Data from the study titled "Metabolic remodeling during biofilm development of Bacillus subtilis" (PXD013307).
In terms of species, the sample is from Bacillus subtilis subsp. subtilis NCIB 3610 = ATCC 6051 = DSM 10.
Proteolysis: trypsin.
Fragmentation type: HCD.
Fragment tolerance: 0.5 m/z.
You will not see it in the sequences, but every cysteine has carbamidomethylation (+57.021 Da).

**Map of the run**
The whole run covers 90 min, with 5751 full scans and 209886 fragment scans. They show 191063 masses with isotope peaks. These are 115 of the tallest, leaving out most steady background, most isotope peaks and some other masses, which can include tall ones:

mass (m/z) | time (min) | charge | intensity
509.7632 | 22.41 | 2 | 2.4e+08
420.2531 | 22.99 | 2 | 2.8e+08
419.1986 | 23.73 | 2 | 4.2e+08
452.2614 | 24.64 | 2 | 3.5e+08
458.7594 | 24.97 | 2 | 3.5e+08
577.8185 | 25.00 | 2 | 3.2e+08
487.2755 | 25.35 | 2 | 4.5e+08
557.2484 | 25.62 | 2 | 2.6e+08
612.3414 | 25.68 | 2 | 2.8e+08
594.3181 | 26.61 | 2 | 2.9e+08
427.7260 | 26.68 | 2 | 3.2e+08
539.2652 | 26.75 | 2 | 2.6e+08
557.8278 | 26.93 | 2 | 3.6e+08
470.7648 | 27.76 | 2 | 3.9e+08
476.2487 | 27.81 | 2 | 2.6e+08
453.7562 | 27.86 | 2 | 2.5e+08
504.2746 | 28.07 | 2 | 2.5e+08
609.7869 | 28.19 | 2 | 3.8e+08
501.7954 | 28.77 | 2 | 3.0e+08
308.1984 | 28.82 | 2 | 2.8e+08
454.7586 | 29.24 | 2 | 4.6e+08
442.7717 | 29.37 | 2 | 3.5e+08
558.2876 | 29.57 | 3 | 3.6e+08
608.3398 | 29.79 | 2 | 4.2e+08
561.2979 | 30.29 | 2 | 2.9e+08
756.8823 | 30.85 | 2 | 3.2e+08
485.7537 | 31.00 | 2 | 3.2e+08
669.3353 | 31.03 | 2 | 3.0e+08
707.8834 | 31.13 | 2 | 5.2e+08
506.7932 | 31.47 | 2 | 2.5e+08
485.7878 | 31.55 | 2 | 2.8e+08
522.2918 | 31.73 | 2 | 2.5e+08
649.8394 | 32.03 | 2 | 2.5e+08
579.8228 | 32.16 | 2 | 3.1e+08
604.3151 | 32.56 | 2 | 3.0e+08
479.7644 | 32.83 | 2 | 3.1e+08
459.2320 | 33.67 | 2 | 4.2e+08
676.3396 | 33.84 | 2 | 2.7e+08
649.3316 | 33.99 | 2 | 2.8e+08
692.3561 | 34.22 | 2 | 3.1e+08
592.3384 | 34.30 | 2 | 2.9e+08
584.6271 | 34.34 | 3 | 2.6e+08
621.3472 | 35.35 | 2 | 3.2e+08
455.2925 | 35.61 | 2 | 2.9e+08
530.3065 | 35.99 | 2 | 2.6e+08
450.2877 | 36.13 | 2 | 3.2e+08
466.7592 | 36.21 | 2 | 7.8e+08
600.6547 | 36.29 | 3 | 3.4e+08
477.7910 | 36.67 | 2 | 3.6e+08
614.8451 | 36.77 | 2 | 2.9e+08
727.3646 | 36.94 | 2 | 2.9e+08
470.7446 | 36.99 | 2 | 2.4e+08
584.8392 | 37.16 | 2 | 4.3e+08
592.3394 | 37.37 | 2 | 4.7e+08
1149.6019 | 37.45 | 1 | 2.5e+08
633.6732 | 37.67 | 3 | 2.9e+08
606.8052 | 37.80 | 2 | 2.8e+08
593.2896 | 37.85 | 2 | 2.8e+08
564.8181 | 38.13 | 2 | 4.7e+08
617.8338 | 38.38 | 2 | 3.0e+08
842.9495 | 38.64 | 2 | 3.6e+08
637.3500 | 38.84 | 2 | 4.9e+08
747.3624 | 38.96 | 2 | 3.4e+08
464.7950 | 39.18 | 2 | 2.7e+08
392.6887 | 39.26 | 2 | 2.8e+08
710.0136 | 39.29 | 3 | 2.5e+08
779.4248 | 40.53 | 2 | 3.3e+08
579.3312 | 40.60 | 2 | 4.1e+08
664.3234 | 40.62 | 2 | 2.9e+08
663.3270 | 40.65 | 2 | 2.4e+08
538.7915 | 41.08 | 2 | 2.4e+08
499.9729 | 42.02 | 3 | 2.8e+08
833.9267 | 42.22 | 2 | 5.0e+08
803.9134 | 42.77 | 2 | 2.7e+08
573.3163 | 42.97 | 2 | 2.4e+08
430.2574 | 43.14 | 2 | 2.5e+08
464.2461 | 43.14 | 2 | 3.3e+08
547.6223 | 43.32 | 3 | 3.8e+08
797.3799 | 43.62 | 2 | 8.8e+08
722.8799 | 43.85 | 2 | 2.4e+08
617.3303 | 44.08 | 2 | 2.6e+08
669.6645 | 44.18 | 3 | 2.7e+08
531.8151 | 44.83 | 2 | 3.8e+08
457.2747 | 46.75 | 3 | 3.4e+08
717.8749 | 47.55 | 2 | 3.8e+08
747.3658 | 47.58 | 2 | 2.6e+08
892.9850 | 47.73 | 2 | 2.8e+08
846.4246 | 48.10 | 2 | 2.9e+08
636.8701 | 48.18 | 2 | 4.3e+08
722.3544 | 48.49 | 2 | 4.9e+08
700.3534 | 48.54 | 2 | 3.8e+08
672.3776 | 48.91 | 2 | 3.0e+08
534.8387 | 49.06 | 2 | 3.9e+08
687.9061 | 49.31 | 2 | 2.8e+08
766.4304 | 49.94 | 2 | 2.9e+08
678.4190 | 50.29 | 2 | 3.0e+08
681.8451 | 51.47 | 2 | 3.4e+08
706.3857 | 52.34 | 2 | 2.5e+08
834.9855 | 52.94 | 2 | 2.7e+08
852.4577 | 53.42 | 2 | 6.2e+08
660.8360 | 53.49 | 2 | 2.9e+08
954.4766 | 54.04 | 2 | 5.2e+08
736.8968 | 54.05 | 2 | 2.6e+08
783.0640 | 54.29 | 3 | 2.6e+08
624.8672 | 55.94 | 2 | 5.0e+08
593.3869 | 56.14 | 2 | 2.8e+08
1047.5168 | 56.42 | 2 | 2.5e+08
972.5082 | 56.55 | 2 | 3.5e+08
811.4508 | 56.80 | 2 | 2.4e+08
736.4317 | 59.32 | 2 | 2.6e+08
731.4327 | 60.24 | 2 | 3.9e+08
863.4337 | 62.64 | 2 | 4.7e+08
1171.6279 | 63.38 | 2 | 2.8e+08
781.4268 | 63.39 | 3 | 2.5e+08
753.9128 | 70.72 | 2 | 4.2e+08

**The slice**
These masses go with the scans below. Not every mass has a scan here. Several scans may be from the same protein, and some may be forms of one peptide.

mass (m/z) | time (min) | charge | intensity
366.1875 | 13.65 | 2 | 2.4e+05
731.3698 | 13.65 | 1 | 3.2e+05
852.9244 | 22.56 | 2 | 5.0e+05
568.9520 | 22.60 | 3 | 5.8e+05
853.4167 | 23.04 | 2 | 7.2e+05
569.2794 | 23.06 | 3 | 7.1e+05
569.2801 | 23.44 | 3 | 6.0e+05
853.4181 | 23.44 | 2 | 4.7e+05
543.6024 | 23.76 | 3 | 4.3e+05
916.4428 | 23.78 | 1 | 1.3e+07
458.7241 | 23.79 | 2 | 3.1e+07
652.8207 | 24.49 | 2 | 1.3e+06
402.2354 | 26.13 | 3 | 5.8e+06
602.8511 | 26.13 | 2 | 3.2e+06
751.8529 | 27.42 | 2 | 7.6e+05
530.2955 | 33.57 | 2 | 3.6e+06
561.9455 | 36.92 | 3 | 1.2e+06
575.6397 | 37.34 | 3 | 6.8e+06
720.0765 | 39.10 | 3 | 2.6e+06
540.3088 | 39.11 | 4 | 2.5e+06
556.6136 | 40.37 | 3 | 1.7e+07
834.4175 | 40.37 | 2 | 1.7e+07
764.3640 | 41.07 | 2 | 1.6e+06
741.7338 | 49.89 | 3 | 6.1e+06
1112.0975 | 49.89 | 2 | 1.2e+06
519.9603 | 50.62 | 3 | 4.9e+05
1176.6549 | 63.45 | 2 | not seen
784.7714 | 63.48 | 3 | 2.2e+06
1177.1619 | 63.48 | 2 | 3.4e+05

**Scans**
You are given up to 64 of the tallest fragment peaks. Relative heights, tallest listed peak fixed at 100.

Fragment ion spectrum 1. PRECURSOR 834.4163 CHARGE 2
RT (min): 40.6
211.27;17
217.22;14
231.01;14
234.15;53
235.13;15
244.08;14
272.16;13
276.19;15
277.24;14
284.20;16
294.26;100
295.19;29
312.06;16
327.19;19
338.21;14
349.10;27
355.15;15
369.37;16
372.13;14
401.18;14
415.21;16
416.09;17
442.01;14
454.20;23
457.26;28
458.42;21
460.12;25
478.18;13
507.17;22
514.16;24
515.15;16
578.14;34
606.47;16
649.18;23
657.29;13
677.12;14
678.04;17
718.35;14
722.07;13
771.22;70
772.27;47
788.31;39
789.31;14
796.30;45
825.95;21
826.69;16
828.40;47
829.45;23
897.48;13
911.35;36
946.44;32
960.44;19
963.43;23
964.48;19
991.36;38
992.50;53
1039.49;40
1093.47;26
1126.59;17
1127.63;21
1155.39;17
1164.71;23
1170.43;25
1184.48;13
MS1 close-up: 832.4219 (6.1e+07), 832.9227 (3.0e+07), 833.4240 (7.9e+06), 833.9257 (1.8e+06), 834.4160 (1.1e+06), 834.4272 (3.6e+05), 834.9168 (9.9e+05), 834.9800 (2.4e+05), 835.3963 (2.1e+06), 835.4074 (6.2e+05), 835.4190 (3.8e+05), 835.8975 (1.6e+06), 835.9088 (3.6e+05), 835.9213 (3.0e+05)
Candidate sequences:
1. RVVVMADGYYGYFK	secure
What each peak is: y2 at 294.26, b7 at 771.22, b8 at 828.40, b9 at 991.36, y3 at 457.26, y4 at 514.16, b4 at 454.20, b8 iso1 at 829.45, a3 at 327.19, b3 at 355.15, y5 at 677.12, b3-NH3 at 338.21, y7 at 897.48, y11++ at 657.29

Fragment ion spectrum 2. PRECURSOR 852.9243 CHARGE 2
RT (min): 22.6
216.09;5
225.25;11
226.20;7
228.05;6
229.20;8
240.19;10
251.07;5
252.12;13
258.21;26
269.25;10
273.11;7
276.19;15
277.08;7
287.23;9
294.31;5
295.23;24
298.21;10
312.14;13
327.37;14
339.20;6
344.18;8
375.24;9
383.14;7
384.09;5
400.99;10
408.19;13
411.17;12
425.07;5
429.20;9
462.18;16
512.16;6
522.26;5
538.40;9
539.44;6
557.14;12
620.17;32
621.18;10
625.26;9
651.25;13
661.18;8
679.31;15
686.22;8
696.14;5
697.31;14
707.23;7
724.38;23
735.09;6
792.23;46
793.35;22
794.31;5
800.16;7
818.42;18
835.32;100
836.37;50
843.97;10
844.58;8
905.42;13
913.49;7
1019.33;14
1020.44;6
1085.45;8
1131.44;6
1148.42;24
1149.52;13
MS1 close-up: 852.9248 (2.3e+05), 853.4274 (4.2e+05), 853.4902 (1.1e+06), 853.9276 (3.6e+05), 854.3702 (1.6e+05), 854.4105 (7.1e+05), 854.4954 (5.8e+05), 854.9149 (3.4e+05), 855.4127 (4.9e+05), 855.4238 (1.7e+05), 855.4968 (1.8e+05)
Candidate sequences:
1. GKTNGVENIGDGTSVEK	secure
What each peak is: y8 at 792.23, y6 at 620.17, y11 at 1148.42, y8 iso1 at 793.35, y4 at 462.18, y10 at 1019.33, y9 at 905.42, y11 iso1 at 1149.52, b6 at 557.14, b4 at 400.99, y6 iso1 at 621.18, parent-H2O++ at 843.97, y3 at 375.24, b7 at 686.22, b11 at 1085.45, b4-H2O at 383.14, b9 at 913.49, b8 at 800.16, y7 at 735.09, y10 iso1 at 1020.44, y11-NH3 at 1131.44

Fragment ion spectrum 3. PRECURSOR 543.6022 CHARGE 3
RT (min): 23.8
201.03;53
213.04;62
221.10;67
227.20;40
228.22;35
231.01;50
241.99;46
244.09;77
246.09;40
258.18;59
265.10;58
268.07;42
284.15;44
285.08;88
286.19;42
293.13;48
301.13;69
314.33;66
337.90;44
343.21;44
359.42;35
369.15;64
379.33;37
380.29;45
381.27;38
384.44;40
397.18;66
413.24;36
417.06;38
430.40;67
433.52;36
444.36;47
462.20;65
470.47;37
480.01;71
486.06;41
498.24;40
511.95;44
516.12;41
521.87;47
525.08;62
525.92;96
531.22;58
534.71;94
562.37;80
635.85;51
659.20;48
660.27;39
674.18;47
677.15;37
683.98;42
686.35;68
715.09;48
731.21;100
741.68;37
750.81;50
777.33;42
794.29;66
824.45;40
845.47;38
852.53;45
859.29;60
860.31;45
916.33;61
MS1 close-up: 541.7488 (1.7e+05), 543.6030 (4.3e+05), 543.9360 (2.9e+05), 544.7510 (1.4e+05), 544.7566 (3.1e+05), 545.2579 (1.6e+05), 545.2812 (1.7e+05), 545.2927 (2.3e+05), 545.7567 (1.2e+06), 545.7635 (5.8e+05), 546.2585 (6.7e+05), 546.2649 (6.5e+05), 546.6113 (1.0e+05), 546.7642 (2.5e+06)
Candidate sequences:
1. GAETFTYKAENGNVK	secure
What each peak is: y7 at 731.21, y10++ at 562.37, y12++ at 686.35, y8++ at 430.40, y8 at 859.29, y5 at 531.22, y13++ at 750.81, y9++ at 511.95, y2 at 246.09, y4 at 417.06

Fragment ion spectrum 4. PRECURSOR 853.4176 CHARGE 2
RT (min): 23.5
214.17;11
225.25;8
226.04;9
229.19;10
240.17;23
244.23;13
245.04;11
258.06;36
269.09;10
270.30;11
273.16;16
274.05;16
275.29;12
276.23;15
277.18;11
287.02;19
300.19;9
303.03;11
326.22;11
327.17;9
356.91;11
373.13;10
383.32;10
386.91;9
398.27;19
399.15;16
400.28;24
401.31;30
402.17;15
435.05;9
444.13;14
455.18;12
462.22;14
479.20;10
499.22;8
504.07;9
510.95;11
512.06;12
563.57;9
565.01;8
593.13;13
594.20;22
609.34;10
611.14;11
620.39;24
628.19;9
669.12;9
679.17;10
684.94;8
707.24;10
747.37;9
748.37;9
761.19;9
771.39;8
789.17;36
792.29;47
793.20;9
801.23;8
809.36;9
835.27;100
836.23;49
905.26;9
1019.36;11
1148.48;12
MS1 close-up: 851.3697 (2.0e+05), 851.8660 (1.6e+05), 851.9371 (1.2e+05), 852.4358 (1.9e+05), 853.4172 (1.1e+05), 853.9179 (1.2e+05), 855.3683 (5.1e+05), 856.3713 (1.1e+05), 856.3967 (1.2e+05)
Candidate sequences:
1. GKTDGVENIGDGTSVEK	secure
What each peak is: y8 at 792.29, y2-H2O at 258.06, y6 at 620.39, b3 at 287.02, y2 at 276.23, y4 at 462.22, y11 at 1148.48, y10 at 1019.36, b3-H2O at 269.09, y9 at 905.26, y8 iso1 at 793.20, b8 at 801.23

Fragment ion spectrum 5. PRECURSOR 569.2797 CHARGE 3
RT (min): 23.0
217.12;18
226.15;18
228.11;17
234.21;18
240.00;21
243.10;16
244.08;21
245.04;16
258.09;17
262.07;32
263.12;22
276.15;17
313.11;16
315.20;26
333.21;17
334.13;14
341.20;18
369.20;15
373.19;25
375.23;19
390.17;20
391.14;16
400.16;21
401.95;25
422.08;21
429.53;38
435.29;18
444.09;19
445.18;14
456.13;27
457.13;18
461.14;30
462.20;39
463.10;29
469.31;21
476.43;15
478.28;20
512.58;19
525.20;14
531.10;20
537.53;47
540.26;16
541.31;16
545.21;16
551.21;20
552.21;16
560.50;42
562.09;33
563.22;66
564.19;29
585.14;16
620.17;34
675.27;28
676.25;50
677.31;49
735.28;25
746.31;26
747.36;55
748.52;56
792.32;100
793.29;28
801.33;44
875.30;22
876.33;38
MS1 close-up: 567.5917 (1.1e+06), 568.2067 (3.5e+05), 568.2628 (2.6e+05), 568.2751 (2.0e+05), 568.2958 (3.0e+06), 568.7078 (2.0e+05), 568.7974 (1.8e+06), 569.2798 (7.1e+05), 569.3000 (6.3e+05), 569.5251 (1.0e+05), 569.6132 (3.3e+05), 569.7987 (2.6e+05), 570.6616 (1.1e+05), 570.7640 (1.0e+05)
The same neutral mass as scan 4, at another charge and at about the same time. Shared peaks include that scan's b8, y2, y4, y6 and y8.
Candidate sequences:
1. GKTDGVENIGDGTSVEK	secure
What each peak is: y8 at 792.32, y5 at 563.22, b8 at 801.33, y4 at 462.20, y6 at 620.17, y5 iso1 at 564.19, y8 iso1 at 793.29, y7 at 735.28, y3 at 375.23, y2 at 276.15, y2-H2O at 258.09, b6-H2O at 540.26, y5-H2O at 545.21

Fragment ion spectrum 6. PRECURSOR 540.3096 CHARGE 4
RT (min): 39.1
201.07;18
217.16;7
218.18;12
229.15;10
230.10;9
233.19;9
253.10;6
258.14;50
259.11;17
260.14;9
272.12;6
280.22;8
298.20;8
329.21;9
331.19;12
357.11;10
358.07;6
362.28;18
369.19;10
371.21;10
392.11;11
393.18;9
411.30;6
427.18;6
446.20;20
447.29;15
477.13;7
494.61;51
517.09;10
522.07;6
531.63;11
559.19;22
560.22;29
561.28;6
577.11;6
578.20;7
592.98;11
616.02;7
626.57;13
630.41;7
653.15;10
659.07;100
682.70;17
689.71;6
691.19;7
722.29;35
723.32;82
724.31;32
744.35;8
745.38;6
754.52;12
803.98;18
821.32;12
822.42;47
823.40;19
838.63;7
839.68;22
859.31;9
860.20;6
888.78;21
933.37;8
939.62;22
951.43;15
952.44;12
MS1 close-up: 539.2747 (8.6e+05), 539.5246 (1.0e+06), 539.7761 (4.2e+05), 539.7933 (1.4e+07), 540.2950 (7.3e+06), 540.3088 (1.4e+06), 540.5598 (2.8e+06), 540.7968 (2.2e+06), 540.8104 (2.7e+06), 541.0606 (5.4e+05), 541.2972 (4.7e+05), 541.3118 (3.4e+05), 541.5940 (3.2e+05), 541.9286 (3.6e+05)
Candidate sequences:
1. IAPTVAVKYDKLDNIEQLK	secure
What each peak is: y17+++ at 659.07, y15++ at 888.78, y18+++ at 682.70, y16+++ at 626.57, b15++ at 821.32, y15+++ at 592.98, y3-NH3 at 371.21, y7 at 859.31, y6 at 744.35, y5 at 630.41, y7 iso1 at 860.20

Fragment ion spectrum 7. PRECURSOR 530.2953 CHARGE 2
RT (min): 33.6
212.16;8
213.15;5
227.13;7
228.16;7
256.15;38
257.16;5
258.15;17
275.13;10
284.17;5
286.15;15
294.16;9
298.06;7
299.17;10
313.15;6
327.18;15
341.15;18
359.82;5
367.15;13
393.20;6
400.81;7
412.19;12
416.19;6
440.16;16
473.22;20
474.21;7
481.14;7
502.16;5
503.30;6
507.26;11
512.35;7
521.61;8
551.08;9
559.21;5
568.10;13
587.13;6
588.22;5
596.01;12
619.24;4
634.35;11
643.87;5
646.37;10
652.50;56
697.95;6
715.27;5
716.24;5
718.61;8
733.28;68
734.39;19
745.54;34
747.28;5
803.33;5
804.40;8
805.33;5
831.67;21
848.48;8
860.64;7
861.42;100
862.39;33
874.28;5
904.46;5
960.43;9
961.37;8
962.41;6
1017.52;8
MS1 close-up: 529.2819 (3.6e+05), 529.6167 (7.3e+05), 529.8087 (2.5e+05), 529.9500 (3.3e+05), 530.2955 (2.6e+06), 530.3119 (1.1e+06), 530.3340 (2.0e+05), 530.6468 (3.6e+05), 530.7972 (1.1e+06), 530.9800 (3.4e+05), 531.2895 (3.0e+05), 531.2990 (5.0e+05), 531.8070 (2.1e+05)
Candidate sequences:
1. VVGAPENVFK	secure
What each peak is: y8 at 861.42, y6 at 733.28, b3 at 256.15, y8 iso1 at 862.39, y6 iso1 at 734.39, b4 at 327.18, y6++ at 367.15, y4 at 507.26, a4 at 299.17, y9 at 960.43, y2 at 294.16, y7 at 804.40, y3 at 393.20, y6-NH3 at 716.24, y6-H2O at 715.27, y7 iso1 at 805.33, y5-NH3 at 619.24

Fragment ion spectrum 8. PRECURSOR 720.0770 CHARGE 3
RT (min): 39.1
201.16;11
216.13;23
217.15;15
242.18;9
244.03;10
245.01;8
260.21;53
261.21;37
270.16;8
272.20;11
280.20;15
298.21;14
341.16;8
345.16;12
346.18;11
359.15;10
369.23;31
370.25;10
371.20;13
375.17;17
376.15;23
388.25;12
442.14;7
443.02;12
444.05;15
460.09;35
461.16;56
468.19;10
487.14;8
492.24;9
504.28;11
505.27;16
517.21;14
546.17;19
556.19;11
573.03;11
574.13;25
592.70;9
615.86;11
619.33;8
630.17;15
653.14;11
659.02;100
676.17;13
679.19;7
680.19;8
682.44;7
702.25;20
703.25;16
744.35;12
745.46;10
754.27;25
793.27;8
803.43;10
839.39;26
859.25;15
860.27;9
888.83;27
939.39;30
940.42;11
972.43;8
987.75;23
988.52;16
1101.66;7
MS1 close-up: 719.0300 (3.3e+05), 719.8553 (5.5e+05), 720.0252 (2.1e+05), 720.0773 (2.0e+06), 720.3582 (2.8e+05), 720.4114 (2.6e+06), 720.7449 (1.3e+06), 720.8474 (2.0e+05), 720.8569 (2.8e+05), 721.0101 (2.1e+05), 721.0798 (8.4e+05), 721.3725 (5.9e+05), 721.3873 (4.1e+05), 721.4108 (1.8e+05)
The same neutral mass as scan 6, in a different charge state and at about the same time. The peaks in common include that scan's y5, y6, y7, y15++, y15+++, y17+++ and y18+++.
Candidate sequences:
1. IAPTVAVKYDKLDNIEQLK	secure
What each peak is: y17+++ at 659.02, y2 at 260.21, y11+++ at 460.09, y16++ at 939.39, y15++ at 888.83, y12++ at 754.27, y17++ at 987.75, y5 at 630.17, y7 at 859.25, y4 at 517.21, y3 at 388.25, y6 at 744.35, y13++ at 803.43, y7 iso1 at 860.27, y15+++ at 592.70, y8 at 972.43, y18+++ at 682.44

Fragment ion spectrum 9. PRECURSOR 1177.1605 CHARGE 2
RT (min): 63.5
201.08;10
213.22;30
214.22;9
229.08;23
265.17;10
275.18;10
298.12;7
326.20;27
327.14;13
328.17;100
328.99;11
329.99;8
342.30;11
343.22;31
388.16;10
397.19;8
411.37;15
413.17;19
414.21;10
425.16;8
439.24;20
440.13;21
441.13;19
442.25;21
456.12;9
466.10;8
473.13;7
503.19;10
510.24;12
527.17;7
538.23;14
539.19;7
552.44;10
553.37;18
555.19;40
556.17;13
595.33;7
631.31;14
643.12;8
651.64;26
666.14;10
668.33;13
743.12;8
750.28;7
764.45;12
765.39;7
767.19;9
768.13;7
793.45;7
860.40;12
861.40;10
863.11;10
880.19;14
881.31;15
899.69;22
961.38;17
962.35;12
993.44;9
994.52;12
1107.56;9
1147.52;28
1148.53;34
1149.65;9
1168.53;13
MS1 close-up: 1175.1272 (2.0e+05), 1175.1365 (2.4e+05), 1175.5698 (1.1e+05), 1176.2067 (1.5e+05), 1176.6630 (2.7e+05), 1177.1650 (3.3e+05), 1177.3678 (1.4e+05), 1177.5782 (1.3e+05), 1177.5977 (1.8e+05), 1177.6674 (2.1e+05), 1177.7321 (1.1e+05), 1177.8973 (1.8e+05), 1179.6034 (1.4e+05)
Candidate sequences:
1. VIDLN(deam)PDLIIVWTTQGADIKK	probable
2. VIDLNPDLIIVWTTQGADIKK picked at isotope +1	outside chance
What each peak is (top candidate): b3 at 328.17, b2 at 213.22, y10 at 1147.52, y16++ at 899.69, b4 at 441.13, a4 at 413.17, y9 at 961.38, b8 at 881.31, b5-H2O at 538.23, y6 at 631.31, b5 at 556.17, b9 at 994.52, y8 at 860.40, y9 iso1 at 962.35, y2 at 275.18, y3 at 388.16, y4 at 503.19, b10 at 1107.56, y14++ at 793.45, b7-H2O at 750.28

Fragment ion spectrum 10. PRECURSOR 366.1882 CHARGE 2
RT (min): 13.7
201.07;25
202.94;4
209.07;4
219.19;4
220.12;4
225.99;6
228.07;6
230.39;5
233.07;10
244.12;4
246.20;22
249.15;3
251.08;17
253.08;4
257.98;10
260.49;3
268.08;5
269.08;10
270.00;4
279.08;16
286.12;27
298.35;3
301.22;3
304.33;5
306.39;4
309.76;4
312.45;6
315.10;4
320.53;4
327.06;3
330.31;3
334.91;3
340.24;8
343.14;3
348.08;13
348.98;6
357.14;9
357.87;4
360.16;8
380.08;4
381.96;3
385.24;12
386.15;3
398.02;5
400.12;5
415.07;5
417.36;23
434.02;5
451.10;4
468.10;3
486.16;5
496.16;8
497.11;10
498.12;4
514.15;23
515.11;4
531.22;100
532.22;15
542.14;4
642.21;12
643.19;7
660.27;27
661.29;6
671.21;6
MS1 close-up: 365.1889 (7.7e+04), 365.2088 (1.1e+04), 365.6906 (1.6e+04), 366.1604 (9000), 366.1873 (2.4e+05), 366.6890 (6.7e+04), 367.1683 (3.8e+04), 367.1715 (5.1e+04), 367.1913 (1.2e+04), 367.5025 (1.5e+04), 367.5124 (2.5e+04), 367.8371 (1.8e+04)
Against scan 3, the neutral mass is about 897.42 Da lighter. Shared peaks include that scan's y2, y4 and y5.
Candidate sequences:
1. AENGNVK	secure
What each peak is: y5 at 531.22, y6 at 660.27, b2 at 201.07, y4 at 417.36, y2 at 246.20, y5 iso1 at 532.22, parent-H2O++ at 357.14, y3 at 360.16, y6 iso1 at 661.29, b5 at 486.16, b3 at 315.10, y3-NH3 at 343.14

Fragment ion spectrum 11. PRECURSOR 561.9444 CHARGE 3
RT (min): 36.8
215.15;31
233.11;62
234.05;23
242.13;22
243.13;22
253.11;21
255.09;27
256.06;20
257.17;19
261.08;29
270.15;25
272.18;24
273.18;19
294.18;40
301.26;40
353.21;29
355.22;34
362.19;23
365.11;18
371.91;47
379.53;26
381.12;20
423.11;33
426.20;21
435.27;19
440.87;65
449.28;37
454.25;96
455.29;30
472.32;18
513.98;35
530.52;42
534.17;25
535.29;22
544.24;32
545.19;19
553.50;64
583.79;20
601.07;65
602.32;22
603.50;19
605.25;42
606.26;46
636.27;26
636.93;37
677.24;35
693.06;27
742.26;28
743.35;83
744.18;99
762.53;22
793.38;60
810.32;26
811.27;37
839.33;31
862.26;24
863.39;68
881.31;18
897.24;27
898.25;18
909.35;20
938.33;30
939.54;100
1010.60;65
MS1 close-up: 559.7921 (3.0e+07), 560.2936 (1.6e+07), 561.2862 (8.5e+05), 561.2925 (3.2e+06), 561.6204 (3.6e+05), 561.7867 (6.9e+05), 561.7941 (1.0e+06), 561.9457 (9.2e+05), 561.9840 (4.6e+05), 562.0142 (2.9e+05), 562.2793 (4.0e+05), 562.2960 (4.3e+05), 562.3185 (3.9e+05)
Compared with scan 1, this peptide measures about 15.99 Da heavier. The peaks in common include that scan's b3, b4, y2, y4, y5 and y7.
Candidate sequences:
1. RVVVM(ox)ADGYYGYFK	secure
What each peak is: b4 at 454.25, y2 at 294.18, b5++ at 301.26, y7++ at 449.28, y4 at 513.98, y5 at 677.24, b3 at 355.22, b8++ at 423.11, b4 iso1 at 455.29, y7 at 897.24, y7 iso1 at 898.25

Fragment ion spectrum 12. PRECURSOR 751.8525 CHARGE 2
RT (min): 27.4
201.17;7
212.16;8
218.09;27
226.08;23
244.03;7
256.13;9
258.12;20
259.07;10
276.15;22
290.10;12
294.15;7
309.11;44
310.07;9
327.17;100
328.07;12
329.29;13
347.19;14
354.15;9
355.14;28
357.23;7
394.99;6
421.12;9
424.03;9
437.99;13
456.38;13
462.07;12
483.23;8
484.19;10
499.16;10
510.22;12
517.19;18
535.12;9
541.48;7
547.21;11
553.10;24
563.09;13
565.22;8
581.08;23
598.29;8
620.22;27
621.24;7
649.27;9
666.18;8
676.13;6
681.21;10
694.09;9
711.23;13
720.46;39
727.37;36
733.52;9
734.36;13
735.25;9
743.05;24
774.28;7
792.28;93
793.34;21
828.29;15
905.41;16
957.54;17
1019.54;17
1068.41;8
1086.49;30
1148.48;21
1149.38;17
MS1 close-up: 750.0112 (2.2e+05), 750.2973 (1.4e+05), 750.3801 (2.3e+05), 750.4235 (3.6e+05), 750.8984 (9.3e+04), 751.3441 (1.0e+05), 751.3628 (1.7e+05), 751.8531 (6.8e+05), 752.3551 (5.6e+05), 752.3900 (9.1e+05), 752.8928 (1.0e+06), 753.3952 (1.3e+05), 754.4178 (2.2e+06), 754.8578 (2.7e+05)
Against scan 5, the neutral mass is about 203.13 Da lighter. Recurring here: scan 5's y2, y4, y6 and y8. Moved by the same mass: scan 5's b8 to 598.29 (b6 here).
Candidate sequences:
1. T(-h2o)DGVENIGDGTSVEK	uncertain
2. TD(-h2o)GVENIGDGTSVEK	outside chance
What each peak is (top candidate): a4 at 327.17, y8 at 792.28, b4 at 355.14, y6 at 620.22, parent-H2O++ at 743.05, b6-NH3 at 581.08, y2 at 276.15, y8 iso1 at 793.34, y11 at 1148.48, y2-H2O at 258.12, y10 at 1019.54, y11 iso1 at 1149.38, y9 at 905.41, b7 at 711.23, y10++ at 510.22, y4 at 462.07, b5 at 484.19, b3 at 256.13, b6 at 598.29, y8-H2O at 774.28, y6 iso1 at 621.24, y3-H2O at 357.23

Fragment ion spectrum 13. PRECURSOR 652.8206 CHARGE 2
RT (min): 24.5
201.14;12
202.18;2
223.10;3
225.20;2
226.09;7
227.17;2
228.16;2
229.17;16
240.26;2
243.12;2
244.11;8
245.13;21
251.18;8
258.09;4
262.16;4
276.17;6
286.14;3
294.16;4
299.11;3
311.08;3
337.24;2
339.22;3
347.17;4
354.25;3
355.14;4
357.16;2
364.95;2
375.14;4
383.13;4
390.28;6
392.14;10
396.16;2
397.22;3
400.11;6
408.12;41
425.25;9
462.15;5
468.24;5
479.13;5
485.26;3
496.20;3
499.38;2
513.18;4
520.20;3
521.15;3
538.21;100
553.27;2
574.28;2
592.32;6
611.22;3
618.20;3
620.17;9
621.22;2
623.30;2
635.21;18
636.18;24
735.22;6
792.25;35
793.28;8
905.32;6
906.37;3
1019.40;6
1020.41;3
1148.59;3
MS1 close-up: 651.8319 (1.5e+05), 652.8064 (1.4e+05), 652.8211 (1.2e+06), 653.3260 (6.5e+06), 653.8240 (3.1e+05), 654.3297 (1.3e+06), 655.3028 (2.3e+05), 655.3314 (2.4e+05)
Against scan 2, this peptide measures about 400.21 Da lighter. Shared peaks include scan 2's y3, y4, y6, y7, y8, y9 and y10. Moved by the same mass: scan 2's b7 to 286.14 (b3 here), b8 to 400.11 (b4 here), b9 to 513.18 (b5 here).
Candidate sequences:
1. GVENIGDGTSVEK	secure
What each peak is: y8 at 792.25, y6 at 620.17, y8 iso1 at 793.28, y9 at 905.32, y10 at 1019.40, y2 at 276.17, y7 at 735.22, b4 at 400.11, y4 at 462.15, b5 at 513.18, b4-NH3 at 383.13, y3 at 375.14, a5 at 485.26, b3 at 286.14, b5-NH3 at 496.20, y9 iso1 at 906.37, y10 iso1 at 1020.41, y6 iso1 at 621.22, y3-H2O at 357.16

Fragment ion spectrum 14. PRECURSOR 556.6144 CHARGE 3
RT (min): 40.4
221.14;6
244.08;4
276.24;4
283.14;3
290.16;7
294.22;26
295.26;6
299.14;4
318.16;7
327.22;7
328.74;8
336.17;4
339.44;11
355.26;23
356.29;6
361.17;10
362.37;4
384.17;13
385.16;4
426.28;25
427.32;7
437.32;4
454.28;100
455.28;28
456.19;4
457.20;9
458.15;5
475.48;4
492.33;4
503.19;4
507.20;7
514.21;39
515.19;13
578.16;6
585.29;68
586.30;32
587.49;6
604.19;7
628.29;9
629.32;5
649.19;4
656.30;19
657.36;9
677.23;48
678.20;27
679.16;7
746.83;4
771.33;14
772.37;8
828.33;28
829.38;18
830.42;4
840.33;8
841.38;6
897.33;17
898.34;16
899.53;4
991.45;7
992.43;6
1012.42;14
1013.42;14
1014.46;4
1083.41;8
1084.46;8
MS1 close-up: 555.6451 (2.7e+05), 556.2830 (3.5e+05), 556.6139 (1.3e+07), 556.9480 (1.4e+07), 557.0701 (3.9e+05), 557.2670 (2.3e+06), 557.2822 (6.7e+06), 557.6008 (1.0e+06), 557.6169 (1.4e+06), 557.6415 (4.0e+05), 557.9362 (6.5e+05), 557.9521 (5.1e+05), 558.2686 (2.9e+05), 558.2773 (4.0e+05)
Same neutral mass as scan 1, at another charge and at about the same time. Shared peaks include scan 1's b7, b8, b9, y2, y3, y4, y5 and y7.
Candidate sequences:
1. RVVVMADGYYGYFK	secure
What each peak is: b4 at 454.28, b5 at 585.29, y5 at 677.23, y4 at 514.21, b5 iso1 at 586.30, b4 iso1 at 455.28, b8 at 828.33, y5 iso1 at 678.20, y2 at 294.22, a4 at 426.28, b3 at 355.26, b6 at 656.30, b8 iso1 at 829.38, y7 at 897.33, b7 at 771.33, y8 at 1012.42, y4 iso1 at 515.19, y3 at 457.20, b7 iso1 at 772.37, y6 at 840.33, y9 at 1083.41, b6++ at 328.74, a3 at 327.22, b9 at 991.45, b3 iso1 at 356.29, y6 iso1 at 841.38, b4-NH3 at 437.32

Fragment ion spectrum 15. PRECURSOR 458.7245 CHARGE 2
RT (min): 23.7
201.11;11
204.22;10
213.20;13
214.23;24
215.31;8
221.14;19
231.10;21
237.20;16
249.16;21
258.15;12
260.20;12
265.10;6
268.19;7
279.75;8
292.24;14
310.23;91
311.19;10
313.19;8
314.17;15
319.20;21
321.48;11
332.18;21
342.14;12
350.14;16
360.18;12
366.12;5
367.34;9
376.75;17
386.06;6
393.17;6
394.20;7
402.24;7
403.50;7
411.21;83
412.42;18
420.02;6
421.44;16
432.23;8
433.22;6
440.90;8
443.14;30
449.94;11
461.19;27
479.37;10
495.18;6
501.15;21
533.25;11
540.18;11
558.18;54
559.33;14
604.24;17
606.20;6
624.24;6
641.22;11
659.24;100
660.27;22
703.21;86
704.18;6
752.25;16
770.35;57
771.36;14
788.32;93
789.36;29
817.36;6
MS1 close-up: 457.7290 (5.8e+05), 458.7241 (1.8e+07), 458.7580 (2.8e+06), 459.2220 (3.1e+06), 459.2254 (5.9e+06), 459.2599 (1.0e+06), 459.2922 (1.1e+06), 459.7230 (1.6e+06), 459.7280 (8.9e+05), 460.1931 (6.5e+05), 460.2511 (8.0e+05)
Candidate sequences:
1. GAETFTYK	secure
What each peak is: y5 at 659.24, y6 at 788.32, y2 at 310.23, y3 at 411.21, b7 at 770.35, y4 at 558.18, y6 iso1 at 789.36, y5 iso1 at 660.27, b7-H2O at 752.25, y4 iso1 at 559.33, b7 iso1 at 771.36, b3 at 258.15, parent-H2O++ at 449.94, y4++ at 279.75, y3-NH3 at 394.20, y3-H2O at 393.17

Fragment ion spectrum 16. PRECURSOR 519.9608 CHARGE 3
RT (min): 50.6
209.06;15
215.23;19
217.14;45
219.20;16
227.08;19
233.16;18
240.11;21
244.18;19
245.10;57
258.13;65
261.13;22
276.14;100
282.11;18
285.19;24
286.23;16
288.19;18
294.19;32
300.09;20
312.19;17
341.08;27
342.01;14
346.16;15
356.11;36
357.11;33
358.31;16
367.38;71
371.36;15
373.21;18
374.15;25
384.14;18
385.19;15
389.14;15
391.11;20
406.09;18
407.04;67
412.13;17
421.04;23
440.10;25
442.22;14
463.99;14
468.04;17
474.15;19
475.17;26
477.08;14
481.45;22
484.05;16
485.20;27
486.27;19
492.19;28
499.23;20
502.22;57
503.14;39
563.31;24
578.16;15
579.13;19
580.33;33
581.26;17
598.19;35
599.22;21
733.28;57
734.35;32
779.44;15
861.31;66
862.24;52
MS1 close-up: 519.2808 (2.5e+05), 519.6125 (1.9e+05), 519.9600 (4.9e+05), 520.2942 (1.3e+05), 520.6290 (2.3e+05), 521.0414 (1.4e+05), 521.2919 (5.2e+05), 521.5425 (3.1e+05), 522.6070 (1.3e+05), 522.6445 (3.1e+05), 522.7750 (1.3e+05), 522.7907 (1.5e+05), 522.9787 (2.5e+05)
Compared with scan 7, the neutral mass is about 498.28 Da heavier. The peaks in common include scan 7's y2, y6 and y8.
Candidate sequences:
1. TLGINVVGAPENVFK	probable
What each peak is: y2-H2O at 276.14, y8 at 861.31, y6 at 733.28, b6 at 598.19, y2 at 294.19, y6 iso1 at 734.35, b5 at 499.23, b2 at 215.23

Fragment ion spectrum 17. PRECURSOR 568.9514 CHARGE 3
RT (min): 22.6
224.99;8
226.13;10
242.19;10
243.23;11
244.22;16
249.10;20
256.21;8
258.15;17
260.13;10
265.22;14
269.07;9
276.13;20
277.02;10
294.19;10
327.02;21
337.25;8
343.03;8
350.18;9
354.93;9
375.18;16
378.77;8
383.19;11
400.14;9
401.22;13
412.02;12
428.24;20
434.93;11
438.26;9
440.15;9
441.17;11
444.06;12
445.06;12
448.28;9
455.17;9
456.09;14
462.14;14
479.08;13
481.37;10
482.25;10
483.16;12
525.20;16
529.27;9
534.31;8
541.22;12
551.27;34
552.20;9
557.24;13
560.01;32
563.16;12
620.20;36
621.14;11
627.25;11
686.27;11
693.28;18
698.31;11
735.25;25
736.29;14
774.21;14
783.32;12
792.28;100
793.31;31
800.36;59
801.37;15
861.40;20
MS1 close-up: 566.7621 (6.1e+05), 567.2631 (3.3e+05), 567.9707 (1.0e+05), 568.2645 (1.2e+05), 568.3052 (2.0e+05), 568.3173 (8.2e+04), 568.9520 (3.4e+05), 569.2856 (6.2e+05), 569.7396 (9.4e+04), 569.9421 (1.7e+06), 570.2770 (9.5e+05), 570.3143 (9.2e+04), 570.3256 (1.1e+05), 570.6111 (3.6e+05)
Same neutral mass as scan 2, in a different charge state and at about the same time. The peaks in common include scan 2's b6, b7, b8, y3, y4, y6, y7 and y8.
Candidate sequences:
1. GKTNGVENIGDGTSVEK	secure
What each peak is: y8 at 792.28, b8 at 800.36, y6 at 620.20, y8 iso1 at 793.31, y7 at 735.25, y2 at 276.13, y3 at 375.18, b8 iso1 at 801.37, y7 iso1 at 736.29, y4 at 462.14, b6 at 557.24, b4-H2O at 383.19, b5-NH3 at 441.17, b7 at 686.27, y6 iso1 at 621.14, b3-H2O at 269.07, b5-H2O at 440.15, a6 at 529.27

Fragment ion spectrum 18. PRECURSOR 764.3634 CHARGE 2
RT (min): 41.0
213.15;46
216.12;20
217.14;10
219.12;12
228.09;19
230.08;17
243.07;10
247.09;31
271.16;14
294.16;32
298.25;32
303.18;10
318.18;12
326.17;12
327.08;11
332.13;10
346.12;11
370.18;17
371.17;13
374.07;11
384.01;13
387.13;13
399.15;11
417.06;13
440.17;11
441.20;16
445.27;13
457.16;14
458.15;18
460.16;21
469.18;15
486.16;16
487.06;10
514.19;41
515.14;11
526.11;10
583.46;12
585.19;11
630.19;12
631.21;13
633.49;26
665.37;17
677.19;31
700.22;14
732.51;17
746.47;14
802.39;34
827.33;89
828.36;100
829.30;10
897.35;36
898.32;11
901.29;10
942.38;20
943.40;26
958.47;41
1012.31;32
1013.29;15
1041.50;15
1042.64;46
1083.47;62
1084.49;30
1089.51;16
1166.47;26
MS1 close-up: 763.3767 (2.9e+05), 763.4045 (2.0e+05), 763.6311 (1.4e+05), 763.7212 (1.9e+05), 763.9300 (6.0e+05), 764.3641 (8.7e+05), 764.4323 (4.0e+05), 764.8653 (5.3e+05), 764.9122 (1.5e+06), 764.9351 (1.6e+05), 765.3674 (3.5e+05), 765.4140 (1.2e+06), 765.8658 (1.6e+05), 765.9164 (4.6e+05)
Relative to scan 11, this peptide measures about 156.10 Da lighter. Shared peaks include that scan's y2, y4, y5 and y7. Moved by the same mass: that scan's b4 to 298.25 (b3 here).
Candidate sequences:
1. VVVM(ox)ADGYYGYFK	secure
What each peak is: y9 at 1083.47, y4 at 514.19, y7 at 897.35, b3 at 298.25, y2 at 294.16, y8 at 1012.31, y5 at 677.19, y9 iso1 at 1084.49, y11++ at 665.37, y8 iso1 at 1013.29, y3 at 457.16, b6 at 631.21, b4 at 445.27, y4 iso1 at 515.14, y3-NH3 at 440.17, y7 iso1 at 898.32

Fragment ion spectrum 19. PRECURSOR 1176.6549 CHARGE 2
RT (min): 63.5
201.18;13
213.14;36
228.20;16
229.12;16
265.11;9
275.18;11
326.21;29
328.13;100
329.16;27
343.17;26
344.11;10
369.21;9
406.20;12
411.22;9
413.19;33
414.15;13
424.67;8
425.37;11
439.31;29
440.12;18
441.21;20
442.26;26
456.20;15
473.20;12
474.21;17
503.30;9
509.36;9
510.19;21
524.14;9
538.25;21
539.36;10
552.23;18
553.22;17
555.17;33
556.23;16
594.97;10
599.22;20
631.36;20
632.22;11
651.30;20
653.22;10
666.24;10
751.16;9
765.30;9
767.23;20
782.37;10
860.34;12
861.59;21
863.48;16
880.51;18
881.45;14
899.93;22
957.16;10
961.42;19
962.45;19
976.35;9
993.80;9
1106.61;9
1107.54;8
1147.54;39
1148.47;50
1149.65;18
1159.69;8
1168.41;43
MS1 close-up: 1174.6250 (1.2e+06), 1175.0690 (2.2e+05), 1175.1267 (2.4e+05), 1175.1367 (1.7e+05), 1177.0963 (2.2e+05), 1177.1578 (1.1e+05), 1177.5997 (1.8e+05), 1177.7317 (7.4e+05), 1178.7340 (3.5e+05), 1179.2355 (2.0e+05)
Against scan 9, this peptide measures about 1.01 Da lighter. The peaks in common include scan 9's b3, b4, y2, y4, y6, y8, y9 and y10.
Candidate sequences:
1. VIDLNPDLIIVWTTQGADIKK	probable
What each peak is: b3 at 328.13, parent-NH3++ at 1168.41, y10 at 1147.54, b2 at 213.14, a4 at 413.19, b5 at 555.17, b5-NH3 at 538.25, b4 at 441.21, b7 at 767.23, y6 at 631.36, y9 at 961.42, b8 at 880.51, b5 iso1 at 556.23, b8-NH3 at 863.48, y8 at 860.34, y2 at 275.18, b5-NH3 iso1 at 539.36, y4 at 503.30, b10 at 1106.61

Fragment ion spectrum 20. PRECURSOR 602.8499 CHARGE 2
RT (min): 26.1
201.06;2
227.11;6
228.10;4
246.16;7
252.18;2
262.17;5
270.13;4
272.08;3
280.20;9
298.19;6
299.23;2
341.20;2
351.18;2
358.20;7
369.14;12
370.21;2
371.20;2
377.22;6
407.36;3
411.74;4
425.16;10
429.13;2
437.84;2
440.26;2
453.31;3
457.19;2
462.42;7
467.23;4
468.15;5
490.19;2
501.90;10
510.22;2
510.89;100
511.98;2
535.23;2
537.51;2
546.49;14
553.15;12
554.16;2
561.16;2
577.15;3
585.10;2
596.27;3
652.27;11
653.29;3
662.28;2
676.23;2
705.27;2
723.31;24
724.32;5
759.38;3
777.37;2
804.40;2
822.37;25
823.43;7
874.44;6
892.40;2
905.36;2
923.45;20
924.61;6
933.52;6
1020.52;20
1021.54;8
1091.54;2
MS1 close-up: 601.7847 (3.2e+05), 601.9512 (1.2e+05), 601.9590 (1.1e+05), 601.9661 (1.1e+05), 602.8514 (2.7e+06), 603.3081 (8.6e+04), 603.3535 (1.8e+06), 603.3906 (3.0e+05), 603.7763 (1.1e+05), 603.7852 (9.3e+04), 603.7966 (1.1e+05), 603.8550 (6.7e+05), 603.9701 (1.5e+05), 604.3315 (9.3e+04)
Candidate sequences:
1. IAPTVAVKYDK	secure
What each peak is: y9++ at 510.89, y7 at 822.37, y6 at 723.31, y9 at 1020.52, y8 at 923.45, y10++ at 546.49, y4 or b6 at 553.15, y5 or b7 at 652.27, y9-H2O++ at 501.90, y3 at 425.16, y9 iso1 at 1021.54, y7 iso1 at 823.43, y8 iso1 at 924.61, y6 iso1 at 724.32, y2 at 262.17, y7++ at 411.74, y10 at 1091.54, y8-H2O at 905.36, y6-H2O at 705.27, y7-H2O at 804.40

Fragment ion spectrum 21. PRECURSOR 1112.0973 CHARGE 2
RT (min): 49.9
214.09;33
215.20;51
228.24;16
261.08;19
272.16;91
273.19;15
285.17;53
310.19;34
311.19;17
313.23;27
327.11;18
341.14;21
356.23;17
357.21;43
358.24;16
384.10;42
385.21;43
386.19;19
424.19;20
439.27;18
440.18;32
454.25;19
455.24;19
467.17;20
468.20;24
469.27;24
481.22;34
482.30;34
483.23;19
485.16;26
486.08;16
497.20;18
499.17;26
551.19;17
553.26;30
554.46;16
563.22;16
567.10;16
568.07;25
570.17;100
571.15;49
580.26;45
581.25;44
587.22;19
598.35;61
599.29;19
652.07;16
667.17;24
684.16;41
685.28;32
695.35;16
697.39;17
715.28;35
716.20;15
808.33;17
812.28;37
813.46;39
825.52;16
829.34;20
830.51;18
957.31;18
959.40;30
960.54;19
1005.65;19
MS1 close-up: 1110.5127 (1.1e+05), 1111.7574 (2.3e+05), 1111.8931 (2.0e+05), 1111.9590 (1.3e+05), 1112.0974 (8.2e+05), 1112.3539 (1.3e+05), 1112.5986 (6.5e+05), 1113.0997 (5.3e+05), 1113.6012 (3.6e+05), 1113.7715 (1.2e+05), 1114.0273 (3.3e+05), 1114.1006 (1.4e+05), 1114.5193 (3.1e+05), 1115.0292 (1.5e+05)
Against scan 16, this peptide measures about 665.32 Da heavier. The peaks in common include scan 16's b2, b5 and b6. Shifted by that mass: scan 16's y2 to 959.40 (y7 here).
Candidate sequences:
1. TLGINVVGAPENVFKNPYYK	secure
What each peak is: y4 at 570.17, b3 at 272.16, b6 at 598.35, b2 at 215.20, y4 iso1 at 571.15, b6-H2O at 580.26, b4 at 385.21, y5 at 684.16, y14++ at 813.46, y6 at 812.28, b5-H2O at 481.22, y2 at 310.19, y7 at 959.40, y4-NH3 at 553.26, b5 at 499.17, y5-NH3 at 667.17, b6 iso1 at 599.29, y7 iso1 at 960.54, b7 at 697.39, b9-NH3 at 808.33, b9 at 825.52

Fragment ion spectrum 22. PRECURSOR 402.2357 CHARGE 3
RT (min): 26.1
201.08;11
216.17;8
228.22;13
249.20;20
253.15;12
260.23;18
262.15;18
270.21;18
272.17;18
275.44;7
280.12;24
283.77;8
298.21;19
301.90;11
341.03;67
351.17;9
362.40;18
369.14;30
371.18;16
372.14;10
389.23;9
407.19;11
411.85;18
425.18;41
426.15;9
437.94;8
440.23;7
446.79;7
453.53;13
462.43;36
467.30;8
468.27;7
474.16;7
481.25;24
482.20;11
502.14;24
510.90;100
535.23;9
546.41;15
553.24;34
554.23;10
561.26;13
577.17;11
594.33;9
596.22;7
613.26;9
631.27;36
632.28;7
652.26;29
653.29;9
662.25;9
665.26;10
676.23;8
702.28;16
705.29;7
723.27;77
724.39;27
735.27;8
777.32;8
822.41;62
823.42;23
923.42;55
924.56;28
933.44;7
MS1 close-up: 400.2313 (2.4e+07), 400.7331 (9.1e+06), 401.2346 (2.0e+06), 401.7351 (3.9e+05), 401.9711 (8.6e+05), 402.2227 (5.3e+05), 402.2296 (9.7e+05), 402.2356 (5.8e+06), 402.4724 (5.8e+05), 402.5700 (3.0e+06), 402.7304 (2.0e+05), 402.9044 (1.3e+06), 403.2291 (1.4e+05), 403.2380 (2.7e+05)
The same neutral mass as scan 20, at another charge and at about the same time. The peaks in common include that scan's y2, y3, y6, y7, y7++, y8, y9++ and y10++.
Candidate sequences:
1. IAPTVAVKYDK	secure
What each peak is: y9++ at 510.90, y6 at 723.27, y9+++ at 341.03, y7 at 822.41, y8 at 923.42, y3 at 425.18, y8++ at 462.43, y4 at 553.24, y5 or b7 at 652.26, y8 iso1 at 924.56, y6 iso1 at 724.39, y7 iso1 at 823.42, y6++ at 362.40, y7++ at 411.85, y2 at 262.15, y10++ at 546.41, y4 iso1 at 554.23, y3 iso1 at 426.15, y4-H2O or b6-H2O at 535.23, y6-H2O at 705.29

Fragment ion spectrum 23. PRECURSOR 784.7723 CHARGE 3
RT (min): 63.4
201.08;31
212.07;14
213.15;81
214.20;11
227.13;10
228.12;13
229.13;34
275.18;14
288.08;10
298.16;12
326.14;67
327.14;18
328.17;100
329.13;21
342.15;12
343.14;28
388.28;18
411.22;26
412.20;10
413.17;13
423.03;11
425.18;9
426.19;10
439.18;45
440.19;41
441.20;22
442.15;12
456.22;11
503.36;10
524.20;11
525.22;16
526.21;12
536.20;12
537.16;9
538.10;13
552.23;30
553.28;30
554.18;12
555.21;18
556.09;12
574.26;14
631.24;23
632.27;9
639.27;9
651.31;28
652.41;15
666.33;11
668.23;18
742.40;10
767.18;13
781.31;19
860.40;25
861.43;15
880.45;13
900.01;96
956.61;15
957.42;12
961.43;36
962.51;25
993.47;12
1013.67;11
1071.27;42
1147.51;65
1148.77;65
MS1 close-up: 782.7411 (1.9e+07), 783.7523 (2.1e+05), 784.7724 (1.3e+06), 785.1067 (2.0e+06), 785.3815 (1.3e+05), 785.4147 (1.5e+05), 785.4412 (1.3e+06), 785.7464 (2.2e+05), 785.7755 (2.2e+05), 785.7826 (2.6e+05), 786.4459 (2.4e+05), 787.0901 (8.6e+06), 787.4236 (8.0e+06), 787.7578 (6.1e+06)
Same neutral mass as scan 19, at another charge and at about the same time. Recurring here: that scan's b5, b8, y2, y4, y6, y8, y9 and y10.
Candidate sequences:
1. VIDLNPDLIIVWTTQGADIKK	probable
What each peak is: b3 at 328.17, b2 at 213.15, y10 at 1147.51, y9 at 961.43, y9 iso1 at 962.51, y8 at 860.40, y6 at 631.24, y3 at 388.28, b5 at 555.21, y17++ at 956.61, y2 at 275.18, y5 at 574.26, b8 at 880.45, a4 at 413.17, b9 at 993.47, y4 at 503.36, y6 iso1 at 632.27

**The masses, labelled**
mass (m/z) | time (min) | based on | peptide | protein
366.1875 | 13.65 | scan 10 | AENGNVK | fhuD
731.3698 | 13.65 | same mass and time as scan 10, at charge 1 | AENGNVK | fhuD
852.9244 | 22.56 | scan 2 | GKTNGVENIGDGTSVEK | fhuD
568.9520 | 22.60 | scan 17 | GKTNGVENIGDGTSVEK | fhuD
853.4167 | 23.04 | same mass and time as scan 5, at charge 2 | GKTDGVENIGDGTSVEK | fhuD (or a close relative)
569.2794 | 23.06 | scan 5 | GKTDGVENIGDGTSVEK | fhuD (or a close relative)
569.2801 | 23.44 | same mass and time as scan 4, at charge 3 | GKTDGVENIGDGTSVEK | fhuD (or a close relative)
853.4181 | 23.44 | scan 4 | GKTDGVENIGDGTSVEK | fhuD (or a close relative)
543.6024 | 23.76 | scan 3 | GAETFTYKAENGNVK | fhuD
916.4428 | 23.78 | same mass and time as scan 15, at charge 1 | GAETFTYK | fhuD
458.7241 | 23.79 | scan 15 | GAETFTYK | fhuD
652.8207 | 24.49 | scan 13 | GVENIGDGTSVEK | fhuD
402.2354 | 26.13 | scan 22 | IAPTVAVKYDK | fhuD
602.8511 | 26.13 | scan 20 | IAPTVAVKYDK | fhuD
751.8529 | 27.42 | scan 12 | T(-h2o)DGVENIGDGTSVEK (site uncertain) | fhuD (or a close relative)
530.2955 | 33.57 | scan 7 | VVGAPENVFK | fhuD
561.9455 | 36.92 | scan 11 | RVVVM(ox)ADGYYGYFK | fhuD
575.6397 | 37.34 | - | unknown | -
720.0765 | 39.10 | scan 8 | IAPTVAVKYDKLDNIEQLK | fhuD
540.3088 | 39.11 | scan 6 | IAPTVAVKYDKLDNIEQLK | fhuD
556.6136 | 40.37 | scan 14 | RVVVMADGYYGYFK | fhuD
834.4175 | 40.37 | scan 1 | RVVVMADGYYGYFK | fhuD
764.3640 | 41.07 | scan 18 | VVVM(ox)ADGYYGYFK | fhuD
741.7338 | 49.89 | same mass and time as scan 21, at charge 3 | TLGINVVGAPENVFKNPYYK | fhuD
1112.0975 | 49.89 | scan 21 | TLGINVVGAPENVFKNPYYK | fhuD
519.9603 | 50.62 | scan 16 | TLGINVVGAPENVFK | fhuD
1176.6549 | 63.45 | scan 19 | VIDLNPDLIIVWTTQGADIKK | fhuD
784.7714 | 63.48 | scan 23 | VIDLNPDLIIVWTTQGADIKK | fhuD
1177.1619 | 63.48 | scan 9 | VIDLN(deam)PDLIIVWTTQGADIKK (modification uncertain) | fhuD

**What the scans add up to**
- Scans 1, 2, 3, 4, 5, 6, 7, 8, 9, 10, 11, 12, 13, 14, 15, 16, 17, 18, 19, 20, 21, 22 and 23: 15 peptides of Iron(3+)-hydroxamate-binding protein FhuD (fhuD, P37580). These scans cover residues 39-53, 60-131 and 135-153 of its 315 residues. 2 of the peptides could also come from a close relative.